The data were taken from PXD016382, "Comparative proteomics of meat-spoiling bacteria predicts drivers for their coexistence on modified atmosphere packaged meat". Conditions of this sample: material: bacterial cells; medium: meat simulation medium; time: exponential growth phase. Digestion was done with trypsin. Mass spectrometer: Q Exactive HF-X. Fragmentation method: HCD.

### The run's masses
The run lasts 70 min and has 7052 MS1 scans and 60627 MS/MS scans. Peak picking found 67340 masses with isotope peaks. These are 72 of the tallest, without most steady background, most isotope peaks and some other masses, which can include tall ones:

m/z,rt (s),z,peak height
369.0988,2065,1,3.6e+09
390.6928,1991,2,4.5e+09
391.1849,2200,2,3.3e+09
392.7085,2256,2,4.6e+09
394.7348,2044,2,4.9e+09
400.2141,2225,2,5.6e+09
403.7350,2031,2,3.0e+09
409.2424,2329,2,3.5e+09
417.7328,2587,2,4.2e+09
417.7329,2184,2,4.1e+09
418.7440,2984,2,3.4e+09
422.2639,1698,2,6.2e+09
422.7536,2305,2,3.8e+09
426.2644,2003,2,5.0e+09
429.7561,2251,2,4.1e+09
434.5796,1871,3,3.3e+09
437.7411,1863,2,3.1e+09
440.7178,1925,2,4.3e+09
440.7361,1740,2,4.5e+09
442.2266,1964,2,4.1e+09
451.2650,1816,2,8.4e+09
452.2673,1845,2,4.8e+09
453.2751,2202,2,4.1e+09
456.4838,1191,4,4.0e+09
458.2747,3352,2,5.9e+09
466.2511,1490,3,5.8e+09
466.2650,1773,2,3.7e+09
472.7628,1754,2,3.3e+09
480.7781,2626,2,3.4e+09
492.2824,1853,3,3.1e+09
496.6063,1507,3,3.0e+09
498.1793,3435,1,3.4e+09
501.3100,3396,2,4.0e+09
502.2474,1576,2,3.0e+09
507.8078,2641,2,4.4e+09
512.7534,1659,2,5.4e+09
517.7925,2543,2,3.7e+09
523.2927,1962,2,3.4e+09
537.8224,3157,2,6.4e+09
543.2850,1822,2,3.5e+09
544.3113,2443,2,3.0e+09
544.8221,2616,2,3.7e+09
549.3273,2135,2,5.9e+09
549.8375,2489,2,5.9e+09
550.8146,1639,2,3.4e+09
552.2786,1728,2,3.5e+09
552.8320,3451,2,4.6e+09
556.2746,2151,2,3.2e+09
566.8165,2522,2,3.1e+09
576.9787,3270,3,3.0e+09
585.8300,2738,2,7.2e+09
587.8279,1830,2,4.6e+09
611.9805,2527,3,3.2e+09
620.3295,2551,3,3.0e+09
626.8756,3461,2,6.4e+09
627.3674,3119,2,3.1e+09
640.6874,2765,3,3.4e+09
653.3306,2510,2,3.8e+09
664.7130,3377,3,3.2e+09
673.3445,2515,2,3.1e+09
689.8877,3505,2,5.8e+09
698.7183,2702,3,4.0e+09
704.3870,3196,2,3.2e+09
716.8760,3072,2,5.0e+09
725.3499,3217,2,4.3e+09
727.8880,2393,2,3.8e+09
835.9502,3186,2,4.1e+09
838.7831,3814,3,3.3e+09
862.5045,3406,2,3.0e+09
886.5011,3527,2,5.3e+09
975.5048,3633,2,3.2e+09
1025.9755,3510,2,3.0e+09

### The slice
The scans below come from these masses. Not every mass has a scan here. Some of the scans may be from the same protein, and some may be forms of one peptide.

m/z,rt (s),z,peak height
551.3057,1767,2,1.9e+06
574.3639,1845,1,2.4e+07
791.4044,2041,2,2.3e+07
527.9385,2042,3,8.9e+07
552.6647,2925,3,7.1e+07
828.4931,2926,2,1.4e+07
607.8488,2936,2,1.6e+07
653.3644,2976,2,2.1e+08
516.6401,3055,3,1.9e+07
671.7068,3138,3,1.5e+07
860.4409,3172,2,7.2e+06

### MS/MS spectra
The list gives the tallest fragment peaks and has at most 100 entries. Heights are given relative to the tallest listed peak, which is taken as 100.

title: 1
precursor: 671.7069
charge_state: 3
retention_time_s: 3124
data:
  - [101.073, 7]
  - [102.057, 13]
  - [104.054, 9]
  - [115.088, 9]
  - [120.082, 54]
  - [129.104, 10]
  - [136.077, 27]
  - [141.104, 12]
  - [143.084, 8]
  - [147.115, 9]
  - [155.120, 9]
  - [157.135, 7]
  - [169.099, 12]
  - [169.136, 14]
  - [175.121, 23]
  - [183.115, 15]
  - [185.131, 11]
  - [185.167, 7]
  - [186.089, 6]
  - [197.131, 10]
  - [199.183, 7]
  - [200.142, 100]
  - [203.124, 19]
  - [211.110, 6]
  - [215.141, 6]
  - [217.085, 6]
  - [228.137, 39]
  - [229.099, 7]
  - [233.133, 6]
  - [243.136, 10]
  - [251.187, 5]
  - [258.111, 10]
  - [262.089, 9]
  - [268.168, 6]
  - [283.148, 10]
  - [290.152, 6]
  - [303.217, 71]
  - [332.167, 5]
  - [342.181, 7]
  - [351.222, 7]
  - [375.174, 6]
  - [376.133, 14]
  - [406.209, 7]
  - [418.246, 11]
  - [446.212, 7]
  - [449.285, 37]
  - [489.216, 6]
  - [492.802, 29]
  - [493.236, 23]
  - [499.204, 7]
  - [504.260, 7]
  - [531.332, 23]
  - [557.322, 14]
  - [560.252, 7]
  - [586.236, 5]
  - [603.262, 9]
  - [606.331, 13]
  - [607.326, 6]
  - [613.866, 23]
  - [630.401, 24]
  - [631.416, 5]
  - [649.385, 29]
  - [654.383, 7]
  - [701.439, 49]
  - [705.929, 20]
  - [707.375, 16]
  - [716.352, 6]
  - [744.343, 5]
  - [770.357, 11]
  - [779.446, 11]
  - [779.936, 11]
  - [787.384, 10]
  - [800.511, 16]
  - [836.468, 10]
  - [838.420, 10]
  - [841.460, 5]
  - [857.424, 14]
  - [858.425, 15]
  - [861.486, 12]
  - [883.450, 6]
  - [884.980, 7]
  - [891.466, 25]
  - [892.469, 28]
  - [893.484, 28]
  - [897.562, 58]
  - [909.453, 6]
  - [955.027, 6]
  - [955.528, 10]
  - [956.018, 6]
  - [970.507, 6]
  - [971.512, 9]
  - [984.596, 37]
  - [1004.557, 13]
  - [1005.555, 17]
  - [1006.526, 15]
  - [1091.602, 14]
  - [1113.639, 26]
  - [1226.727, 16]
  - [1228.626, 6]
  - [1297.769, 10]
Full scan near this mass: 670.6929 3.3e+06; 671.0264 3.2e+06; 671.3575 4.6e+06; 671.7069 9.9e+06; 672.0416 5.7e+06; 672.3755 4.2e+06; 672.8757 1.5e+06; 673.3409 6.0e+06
Labelled peaks: 102.057 imm E, 104.054 imm M, 157.135 LA-CO internal, 169.136 PV-CO internal, 175.121 y1, 185.131 LA internal, 197.131 PV internal, 200.142 a2, 211.110 b2-NH3, 215.141 LE-CO internal, 217.085 ES internal, 228.137 b2, 243.136 LE internal, 262.089 NM(ox) internal, 268.168 PVA internal, 303.217 y2, 332.167 M(ox)LA internal, 342.181 b3, 351.222 y6^2, 375.174 NM(ox)L internal, 376.133 NNM(ox) internal, 418.246 y3, 446.212 NM(ox)LA internal, 449.285 y8^2, 489.216 LNNM(ox) internal, 492.802 y9^2, 531.332 y4, 557.322 y10^2, 586.236 b5-NH3, 603.262 b5, 613.866 y11^2, 630.401 y5, 649.385 y12^2, 701.439 y6, 705.929 y13^2, 716.352 b6, 770.357 b7-NH3, 779.446 y14^2, 787.384 b7, 800.511 y7, 836.468 y15^2, 861.486 y16-CH4SO^2, 883.450 b8-NH3, 884.980 y16-NH3^2, 893.484 y16^2, 897.562 y8, 984.596 y9, 1113.639 y10, 1226.727 y11, 1297.769 y12
Assignment: NLNNM(ox)LALESPVAVIDKR (prob. 99%)
Another precursor seems to contribute: LRELTYDLPAMTISSSGR [z=3] - 406.209 y4, 606.331 y6, 707.375 y7, 838.420 y8, 891.466 b7, 909.453 y9, 1004.557 b8

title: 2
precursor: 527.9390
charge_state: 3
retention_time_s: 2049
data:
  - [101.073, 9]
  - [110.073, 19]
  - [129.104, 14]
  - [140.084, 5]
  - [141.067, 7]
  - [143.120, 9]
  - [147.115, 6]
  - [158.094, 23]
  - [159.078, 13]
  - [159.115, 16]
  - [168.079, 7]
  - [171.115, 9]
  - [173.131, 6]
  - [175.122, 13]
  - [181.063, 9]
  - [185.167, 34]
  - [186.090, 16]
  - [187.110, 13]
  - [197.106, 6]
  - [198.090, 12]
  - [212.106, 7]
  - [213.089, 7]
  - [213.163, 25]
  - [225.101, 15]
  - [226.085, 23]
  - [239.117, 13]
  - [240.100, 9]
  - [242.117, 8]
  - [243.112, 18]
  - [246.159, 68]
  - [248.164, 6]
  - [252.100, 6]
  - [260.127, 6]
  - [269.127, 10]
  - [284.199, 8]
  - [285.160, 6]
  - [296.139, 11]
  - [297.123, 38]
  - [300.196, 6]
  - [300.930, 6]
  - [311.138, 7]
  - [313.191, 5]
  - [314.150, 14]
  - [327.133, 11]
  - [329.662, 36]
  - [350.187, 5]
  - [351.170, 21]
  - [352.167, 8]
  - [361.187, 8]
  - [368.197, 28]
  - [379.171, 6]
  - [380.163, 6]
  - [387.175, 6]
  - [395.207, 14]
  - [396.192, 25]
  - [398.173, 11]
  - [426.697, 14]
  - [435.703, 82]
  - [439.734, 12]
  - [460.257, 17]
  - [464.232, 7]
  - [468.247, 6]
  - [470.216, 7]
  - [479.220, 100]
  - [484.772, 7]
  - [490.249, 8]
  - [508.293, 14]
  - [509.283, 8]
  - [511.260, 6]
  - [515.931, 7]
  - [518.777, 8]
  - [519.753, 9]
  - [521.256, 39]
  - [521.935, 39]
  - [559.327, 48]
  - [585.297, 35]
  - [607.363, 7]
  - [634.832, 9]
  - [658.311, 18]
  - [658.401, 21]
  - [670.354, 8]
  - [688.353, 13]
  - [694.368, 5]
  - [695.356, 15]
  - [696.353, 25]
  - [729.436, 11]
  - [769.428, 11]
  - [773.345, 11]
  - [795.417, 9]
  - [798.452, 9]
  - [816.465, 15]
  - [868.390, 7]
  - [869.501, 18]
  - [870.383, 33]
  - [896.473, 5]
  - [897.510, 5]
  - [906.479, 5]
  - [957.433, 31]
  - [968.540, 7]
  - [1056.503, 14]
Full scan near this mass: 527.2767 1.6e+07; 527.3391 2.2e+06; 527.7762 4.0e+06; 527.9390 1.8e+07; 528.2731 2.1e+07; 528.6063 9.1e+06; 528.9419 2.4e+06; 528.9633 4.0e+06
Labelled peaks: 101.073 a1, 110.073 imm H, 143.120 AV-CO internal, 158.094 y1-NH3, 159.115 VS-CO internal, 171.115 AV internal, 175.122 y1, 185.167 VI-CO internal, 186.090 NA internal, 187.110 VS internal, 213.089 PD internal, 213.163 VI internal, 225.101 b2-H2O, 226.085 b2-NH3, 243.112 b2, 284.199 AVI internal, 285.160 NAV internal, 296.139 b3-H2O, 297.123 b3-NH3, 300.196 IVS internal, 314.150 b3, 329.662 y6^2, 387.175 y7^2, 395.207 b4-H2O, 396.192 b4-NH3, 426.697 y8-H2O^2, 435.703 y8^2, 464.232 y4, 470.216 y9-H2O^2, 479.220 y9^2, 508.293 b5-H2O, 509.283 b5-NH3, 519.753 y10-H2O^2, 521.256 y5, 521.935 precursor-H2O^3, 585.297 y11^2, 607.363 b6-H2O, 634.832 y12^2, 658.311 y6, 670.354 y13^2, 773.345 y7, 906.479 b9-H2O, 957.433 y9, 1056.503 y10
Assignment: QNAVIVSPDHGGMTR (prob. 99%)

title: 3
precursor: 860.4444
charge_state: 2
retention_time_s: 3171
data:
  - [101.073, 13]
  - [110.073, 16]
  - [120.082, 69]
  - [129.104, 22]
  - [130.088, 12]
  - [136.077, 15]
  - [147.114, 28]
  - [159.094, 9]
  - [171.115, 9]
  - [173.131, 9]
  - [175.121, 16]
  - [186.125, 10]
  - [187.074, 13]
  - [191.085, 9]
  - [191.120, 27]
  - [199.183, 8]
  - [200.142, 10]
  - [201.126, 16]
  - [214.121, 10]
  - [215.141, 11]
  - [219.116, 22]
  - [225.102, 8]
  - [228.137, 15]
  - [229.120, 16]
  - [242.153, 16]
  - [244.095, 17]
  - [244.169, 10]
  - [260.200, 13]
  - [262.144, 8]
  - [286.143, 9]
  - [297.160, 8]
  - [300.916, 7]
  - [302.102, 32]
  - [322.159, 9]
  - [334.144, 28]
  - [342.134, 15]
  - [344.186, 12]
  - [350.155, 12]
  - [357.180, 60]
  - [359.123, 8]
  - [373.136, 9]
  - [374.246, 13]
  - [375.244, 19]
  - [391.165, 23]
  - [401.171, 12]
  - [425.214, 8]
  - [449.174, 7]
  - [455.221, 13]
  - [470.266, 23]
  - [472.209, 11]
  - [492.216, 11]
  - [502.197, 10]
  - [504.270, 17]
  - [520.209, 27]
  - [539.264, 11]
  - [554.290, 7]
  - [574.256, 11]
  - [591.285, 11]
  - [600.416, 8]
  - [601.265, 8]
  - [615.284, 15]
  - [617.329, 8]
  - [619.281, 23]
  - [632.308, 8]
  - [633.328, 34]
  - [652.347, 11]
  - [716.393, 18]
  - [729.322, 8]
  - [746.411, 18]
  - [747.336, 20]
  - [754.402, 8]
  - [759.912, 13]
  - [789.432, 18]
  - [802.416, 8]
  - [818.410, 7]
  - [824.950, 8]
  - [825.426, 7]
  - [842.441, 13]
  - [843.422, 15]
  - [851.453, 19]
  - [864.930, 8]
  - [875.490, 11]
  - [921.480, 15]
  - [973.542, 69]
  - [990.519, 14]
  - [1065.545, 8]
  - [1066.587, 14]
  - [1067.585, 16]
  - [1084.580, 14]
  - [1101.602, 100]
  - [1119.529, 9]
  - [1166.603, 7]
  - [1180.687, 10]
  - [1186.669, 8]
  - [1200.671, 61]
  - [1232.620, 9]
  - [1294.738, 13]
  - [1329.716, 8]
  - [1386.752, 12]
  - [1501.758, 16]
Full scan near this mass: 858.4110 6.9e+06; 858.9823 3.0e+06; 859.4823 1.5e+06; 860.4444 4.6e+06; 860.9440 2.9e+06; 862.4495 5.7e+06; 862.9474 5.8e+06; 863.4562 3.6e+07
Labelled peaks: 101.073 imm Q, 120.082 imm F, 173.131 SI-CO internal, 175.121 y1, 187.074 AD internal, 191.120 a2, 200.142 VQ-CO internal, 201.126 SI internal, 219.116 b2, 228.137 VQ internal, 229.120 EV internal, 242.153 QI internal, 244.095 ADG internal, 286.143 GEV internal, 302.102 DGE internal, 334.144 b3, 357.180 EVQ internal, 391.165 b4, 401.171 DGEV internal, 470.266 EVQI internal, 492.216 a5, 502.197 b5-H2O, 520.209 b5, 591.285 a6, 601.265 b6-H2O, 619.281 b6, 633.328 y5, 729.322 b7-H2O, 746.411 y6, 747.336 b7, 842.441 y7-H2O, 843.422 y7-NH3, 973.542 y8, 1084.580 y9-NH3, 1101.602 y9, 1200.671 y10, 1329.716 y11, 1501.758 y13
Assignment: FADGEVQINIEESIR (prob. 99%)

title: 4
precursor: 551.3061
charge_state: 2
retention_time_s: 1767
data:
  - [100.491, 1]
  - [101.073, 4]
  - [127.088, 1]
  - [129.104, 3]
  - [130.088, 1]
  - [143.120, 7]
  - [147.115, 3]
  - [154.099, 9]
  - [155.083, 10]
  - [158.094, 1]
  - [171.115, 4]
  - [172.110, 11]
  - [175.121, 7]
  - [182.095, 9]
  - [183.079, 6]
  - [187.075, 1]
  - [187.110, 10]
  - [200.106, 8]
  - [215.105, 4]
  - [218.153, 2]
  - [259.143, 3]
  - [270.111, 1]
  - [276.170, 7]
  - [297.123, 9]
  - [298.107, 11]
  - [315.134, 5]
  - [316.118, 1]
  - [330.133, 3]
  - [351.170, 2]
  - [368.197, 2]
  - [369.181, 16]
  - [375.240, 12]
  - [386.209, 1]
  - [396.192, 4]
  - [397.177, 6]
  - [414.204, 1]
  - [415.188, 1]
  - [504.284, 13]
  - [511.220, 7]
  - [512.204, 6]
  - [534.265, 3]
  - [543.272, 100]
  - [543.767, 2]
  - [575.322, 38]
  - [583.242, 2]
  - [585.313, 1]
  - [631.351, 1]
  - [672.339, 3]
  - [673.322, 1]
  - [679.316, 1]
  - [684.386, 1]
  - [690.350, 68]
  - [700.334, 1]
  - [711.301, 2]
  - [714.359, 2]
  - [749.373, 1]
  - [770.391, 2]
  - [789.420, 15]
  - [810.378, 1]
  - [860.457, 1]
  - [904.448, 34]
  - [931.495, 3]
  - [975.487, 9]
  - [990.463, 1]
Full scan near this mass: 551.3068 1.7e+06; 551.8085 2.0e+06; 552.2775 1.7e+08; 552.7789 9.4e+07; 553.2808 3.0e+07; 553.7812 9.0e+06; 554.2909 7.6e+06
Labelled peaks: 101.073 a1, 158.094 y1-NH3, 175.121 y1, 375.240 y3, 504.284 y4, 860.457 y7
Assignment: QINIEESIR (prob. 35%)

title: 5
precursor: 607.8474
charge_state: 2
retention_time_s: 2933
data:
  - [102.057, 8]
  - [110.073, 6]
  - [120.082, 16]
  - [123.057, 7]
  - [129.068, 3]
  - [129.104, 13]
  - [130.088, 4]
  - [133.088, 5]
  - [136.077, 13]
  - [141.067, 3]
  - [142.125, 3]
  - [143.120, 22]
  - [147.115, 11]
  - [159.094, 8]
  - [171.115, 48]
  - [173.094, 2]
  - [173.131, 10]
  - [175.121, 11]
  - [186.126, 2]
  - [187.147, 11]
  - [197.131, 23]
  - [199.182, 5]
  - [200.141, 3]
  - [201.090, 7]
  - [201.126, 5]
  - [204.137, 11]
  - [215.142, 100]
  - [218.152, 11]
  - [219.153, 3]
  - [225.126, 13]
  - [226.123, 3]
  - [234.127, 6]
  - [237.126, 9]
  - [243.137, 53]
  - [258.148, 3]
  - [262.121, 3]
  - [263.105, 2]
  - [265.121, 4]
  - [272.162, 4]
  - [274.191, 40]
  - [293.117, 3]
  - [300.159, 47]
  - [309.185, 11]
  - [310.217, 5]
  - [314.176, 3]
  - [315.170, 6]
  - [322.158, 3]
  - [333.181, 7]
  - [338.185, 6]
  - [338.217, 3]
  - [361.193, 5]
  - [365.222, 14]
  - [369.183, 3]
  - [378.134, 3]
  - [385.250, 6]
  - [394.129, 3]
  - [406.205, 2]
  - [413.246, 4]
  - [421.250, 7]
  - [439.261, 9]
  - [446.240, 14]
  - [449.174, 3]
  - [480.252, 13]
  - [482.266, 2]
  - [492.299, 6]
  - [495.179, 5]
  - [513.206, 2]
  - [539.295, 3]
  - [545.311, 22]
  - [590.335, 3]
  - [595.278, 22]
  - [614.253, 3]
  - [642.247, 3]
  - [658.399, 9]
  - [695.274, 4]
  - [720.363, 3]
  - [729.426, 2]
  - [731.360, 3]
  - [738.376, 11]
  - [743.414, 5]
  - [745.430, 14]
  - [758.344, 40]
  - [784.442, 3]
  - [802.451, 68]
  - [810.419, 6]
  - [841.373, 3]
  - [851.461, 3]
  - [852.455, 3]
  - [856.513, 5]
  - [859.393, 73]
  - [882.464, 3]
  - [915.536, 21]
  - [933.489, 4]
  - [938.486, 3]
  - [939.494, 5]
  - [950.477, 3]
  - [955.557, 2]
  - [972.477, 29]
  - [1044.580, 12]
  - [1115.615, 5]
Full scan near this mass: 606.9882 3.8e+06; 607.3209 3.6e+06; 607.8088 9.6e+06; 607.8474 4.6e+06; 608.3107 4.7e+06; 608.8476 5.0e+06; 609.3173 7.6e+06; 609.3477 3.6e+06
Labelled peaks: 102.057 imm E, 143.120 a2, 171.115 b2, 175.121 y1, 258.148 IGS internal, 272.162 a3, 274.191 y2, 300.159 b3, 314.176 AEI internal, 385.250 a4, 413.246 b4, 446.240 y4, 545.311 y5, 658.399 y6, 745.430 y7, 784.442 y8-H2O, 802.451 y8, 915.536 y9, 1044.580 y10, 1115.615 y11
Assignment: VAEIGSIVGDVR (prob. 99%)

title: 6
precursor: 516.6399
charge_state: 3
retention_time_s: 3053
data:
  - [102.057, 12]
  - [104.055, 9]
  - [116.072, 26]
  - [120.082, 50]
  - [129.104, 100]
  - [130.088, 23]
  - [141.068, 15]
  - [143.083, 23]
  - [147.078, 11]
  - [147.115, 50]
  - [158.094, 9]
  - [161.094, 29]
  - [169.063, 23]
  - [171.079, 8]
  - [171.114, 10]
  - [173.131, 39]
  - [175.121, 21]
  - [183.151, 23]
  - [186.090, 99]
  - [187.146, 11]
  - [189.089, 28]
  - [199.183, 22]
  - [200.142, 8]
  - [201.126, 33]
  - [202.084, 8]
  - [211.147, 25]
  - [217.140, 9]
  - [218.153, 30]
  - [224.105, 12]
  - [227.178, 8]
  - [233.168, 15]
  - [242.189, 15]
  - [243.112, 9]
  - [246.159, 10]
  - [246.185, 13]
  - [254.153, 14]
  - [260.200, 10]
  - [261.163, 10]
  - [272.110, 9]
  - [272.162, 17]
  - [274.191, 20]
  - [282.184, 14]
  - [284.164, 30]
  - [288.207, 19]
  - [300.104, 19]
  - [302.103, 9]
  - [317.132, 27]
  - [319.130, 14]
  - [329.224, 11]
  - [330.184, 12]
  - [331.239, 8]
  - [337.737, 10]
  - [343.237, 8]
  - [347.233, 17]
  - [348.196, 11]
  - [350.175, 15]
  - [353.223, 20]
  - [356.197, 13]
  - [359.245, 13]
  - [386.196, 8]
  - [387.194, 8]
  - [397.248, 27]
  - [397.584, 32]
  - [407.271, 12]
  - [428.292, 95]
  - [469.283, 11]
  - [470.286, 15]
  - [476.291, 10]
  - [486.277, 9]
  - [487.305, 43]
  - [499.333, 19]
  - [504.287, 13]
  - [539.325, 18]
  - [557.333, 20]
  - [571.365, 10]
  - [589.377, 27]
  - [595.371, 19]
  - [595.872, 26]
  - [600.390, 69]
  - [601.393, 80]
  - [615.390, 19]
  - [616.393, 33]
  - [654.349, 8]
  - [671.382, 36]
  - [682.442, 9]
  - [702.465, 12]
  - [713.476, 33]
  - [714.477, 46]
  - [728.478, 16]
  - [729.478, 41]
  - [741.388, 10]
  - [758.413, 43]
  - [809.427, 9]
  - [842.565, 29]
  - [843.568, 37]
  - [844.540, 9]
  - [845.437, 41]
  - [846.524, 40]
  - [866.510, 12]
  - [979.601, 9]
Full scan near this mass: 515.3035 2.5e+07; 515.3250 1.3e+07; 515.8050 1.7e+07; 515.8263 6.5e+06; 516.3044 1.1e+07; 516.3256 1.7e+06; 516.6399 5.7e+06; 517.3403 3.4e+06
Labelled peaks: 102.057 imm E, 120.082 imm F, 129.104 y1-H2O, 130.088 y1-NH3, 147.115 y1, 200.142 y2-H2O, 201.126 y2-NH3, 218.153 y2, 242.189 b2, 282.184 PLA internal, 330.184 LFS-H2O internal, 331.239 y3, 348.196 LFS internal, 428.292 y4, 476.291 KLFS internal, 539.325 y5-H2O, 557.333 y5, 571.365 b5-H2O, 589.377 b5, 654.349 y6-NH3, 671.382 y6, 702.465 b6, 741.388 y7-NH3, 758.413 y7, 845.437 y8
Assignment: LKLFSLSSNEPLAK isolated at M+1 (prob. 99%)

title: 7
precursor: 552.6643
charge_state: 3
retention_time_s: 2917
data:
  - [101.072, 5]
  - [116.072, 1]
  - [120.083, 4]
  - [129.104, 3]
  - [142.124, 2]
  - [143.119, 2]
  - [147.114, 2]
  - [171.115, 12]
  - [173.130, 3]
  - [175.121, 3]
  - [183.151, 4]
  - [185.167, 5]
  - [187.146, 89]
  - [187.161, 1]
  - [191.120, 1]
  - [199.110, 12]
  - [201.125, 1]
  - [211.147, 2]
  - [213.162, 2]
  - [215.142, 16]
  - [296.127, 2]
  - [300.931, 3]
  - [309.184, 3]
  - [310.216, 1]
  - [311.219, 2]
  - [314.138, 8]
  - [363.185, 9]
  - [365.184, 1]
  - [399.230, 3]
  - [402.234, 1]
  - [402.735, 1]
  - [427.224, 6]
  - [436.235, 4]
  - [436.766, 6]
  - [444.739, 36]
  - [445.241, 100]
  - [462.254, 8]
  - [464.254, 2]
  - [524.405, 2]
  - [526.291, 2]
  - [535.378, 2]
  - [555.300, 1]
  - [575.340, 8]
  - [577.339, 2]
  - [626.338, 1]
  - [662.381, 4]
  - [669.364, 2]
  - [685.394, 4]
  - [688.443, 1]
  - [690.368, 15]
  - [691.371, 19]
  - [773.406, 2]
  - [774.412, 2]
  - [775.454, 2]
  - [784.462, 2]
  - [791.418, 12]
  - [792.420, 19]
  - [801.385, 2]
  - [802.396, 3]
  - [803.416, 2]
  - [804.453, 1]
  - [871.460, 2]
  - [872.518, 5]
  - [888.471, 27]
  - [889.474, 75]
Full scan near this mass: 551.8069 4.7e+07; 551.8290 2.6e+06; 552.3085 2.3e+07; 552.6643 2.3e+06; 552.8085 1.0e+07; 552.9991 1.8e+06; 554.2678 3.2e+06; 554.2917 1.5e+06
Labelled peaks: 129.104 y1-H2O, 147.114 y1, 215.142 y4-NH3^2, 436.766 y8^2, 575.340 y5, 662.381 y6, 685.394 b7, 775.454 y7, 784.462 b8, 872.518 y8
Assignment: KIAESVGVPLSEISVK (prob. 90%)
Another precursor seems to contribute: TIPTDLVGMR [z=2] - 175.121 y1, 363.185 y3, 462.254 y4, 690.368 y6, 791.418 y7, 888.471 y8

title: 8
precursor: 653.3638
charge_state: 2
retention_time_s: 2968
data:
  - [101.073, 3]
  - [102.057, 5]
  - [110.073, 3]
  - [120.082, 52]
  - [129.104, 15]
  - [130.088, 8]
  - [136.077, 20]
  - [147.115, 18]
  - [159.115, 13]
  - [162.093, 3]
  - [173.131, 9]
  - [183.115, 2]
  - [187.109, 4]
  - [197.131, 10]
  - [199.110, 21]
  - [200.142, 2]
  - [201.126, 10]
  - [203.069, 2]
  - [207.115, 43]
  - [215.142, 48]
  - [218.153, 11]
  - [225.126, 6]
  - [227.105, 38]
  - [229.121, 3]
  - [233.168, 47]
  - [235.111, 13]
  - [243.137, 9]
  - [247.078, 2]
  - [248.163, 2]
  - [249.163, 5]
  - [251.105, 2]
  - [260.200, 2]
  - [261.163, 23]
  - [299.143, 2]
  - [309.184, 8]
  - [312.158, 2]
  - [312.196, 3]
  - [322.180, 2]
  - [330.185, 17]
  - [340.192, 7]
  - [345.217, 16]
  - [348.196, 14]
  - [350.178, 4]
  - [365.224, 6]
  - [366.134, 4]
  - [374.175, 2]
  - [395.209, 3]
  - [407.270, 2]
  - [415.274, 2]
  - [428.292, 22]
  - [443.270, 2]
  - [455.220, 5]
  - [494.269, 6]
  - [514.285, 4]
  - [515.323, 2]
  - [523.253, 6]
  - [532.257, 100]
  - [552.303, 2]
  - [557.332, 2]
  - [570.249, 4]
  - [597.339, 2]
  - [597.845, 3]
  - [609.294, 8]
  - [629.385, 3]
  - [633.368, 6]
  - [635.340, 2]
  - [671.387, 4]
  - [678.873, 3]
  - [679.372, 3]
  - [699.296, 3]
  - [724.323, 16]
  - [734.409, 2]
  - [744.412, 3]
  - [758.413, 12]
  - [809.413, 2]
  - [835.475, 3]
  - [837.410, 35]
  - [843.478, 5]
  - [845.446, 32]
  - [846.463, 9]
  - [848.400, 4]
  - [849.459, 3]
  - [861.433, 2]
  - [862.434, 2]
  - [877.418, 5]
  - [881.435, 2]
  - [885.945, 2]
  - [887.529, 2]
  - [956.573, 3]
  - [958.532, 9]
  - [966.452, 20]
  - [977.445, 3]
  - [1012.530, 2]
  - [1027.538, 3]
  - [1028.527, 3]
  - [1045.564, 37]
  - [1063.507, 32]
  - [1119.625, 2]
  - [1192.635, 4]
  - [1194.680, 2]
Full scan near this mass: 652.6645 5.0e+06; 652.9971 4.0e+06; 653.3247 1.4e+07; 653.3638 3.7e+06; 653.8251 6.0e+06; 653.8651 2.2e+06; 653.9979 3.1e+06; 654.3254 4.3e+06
Labelled peaks: 102.057 imm E, 120.082 imm F, 129.104 y1-H2O, 130.088 y1-NH3, 147.115 y1, 200.142 y2-H2O, 201.126 y2-NH3, 218.153 y2, 233.168 a2, 261.163 b2, 330.185 b3-H2O, 348.196 b3, 428.292 y4, 443.270 b4-H2O, 514.285 y10-H2O^2, 557.332 y5, 671.387 y6, 758.413 y7, 845.446 y8, 958.532 y9, 1045.564 y10, 1192.635 y11
Assignment: LFSLSSNEPLAK (prob. 99%)
Another precursor seems to contribute: ELPEIDDEFAK [z=2] - 243.137 b2, 340.192 b3, 365.224 y3, 494.269 y4, 609.294 y5, 724.323 y6, 837.410 y7, 966.452 y8, 1063.507 y9

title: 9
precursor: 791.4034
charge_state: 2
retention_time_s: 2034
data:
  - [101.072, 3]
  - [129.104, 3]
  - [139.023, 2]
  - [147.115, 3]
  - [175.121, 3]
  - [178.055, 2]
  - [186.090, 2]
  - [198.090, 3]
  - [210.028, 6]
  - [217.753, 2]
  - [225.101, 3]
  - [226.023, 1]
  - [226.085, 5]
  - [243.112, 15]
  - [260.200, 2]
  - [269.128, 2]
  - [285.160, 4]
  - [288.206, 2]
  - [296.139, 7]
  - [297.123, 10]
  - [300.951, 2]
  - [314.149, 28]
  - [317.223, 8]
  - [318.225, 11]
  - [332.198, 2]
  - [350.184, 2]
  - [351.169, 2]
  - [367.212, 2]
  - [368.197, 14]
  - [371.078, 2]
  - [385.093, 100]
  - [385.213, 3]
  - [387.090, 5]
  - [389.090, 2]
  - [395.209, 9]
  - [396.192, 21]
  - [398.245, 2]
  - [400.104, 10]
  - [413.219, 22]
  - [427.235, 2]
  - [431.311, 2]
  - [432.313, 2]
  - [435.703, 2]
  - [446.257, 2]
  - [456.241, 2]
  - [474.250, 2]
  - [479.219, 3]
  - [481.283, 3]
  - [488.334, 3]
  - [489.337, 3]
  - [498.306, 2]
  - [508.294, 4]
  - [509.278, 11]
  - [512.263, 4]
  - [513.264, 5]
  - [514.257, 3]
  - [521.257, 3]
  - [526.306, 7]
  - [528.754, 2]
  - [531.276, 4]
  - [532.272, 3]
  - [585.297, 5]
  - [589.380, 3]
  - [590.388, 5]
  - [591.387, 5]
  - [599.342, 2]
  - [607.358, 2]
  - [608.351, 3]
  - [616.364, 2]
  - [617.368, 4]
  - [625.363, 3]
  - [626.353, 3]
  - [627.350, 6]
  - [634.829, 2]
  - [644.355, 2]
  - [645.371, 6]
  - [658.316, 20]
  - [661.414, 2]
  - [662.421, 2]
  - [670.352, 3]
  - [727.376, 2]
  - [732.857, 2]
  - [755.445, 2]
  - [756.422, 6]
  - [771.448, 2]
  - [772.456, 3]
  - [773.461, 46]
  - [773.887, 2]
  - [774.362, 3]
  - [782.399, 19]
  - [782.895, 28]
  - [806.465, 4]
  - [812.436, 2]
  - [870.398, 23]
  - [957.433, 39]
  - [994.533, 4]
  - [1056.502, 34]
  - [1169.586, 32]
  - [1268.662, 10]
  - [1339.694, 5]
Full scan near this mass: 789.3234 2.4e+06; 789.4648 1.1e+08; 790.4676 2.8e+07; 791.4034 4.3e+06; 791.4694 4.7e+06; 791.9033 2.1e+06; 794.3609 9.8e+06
Same neutral mass as scan 2, at another charge and at about the same time. Shared peaks include scan 2's y6, y8^2, y9, y9^2, y10, y11^2, y12^2 and y13^2.
Labelled peaks: 101.072 a1, 175.121 y1, 186.090 NA internal, 225.101 b2-H2O, 226.085 b2-NH3, 243.112 b2, 285.160 NAV internal, 296.139 b3-H2O, 297.123 b3-NH3, 314.149 b3, 395.209 b4-H2O, 396.192 b4-NH3, 398.245 NAVI internal, 413.219 b4, 435.703 y8^2, 479.219 y9^2, 498.306 a5, 508.294 b5-H2O, 509.278 b5-NH3, 521.257 y5, 526.306 b5, 528.754 y10^2, 531.276 b10^2, 585.297 y11^2, 607.358 b6-H2O, 608.351 b6-NH3, 634.829 y12^2, 658.316 y6, 670.352 y13^2, 727.376 y14^2, 782.399 precursor-H2O^2, 782.895 precursor-NH3^2, 870.398 y8, 957.433 y9, 1056.502 y10, 1169.586 y11, 1268.662 y12, 1339.694 y13
Assignment: QNAVIVSPDHGGMTR (prob. 99%)

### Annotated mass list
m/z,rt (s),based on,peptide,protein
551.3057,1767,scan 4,QINIEESIR (only a guess),"prs, if the peptide is right"
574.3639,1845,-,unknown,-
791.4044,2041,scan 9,QNAVIVSPDHGGMTR,prs
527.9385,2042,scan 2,QNAVIVSPDHGGMTR,prs
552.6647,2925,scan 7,KIAESVGVPLSEISVK,prs
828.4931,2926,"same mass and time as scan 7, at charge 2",KIAESVGVPLSEISVK,prs
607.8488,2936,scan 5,VAEIGSIVGDVR,prs
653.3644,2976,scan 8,LFSLSSNEPLAK,prs
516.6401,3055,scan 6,LKLFSLSSNEPLAK isolated at M+1,prs
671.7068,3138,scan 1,NLNNM(ox)LALESPVAVIDKR,prs
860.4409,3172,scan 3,FADGEVQINIEESIR,prs

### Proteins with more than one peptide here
- Scans 1, 2, 3, 5, 6, 7, 8 and 9: 7 peptides of Ribose-phosphate pyrophosphokinase (prs, A0AB35G0R1). These scans cover residues 6-35, 37-51, 166-180, 183-200 and 206-217 of its 326 residues. Scan 4 may belong here too.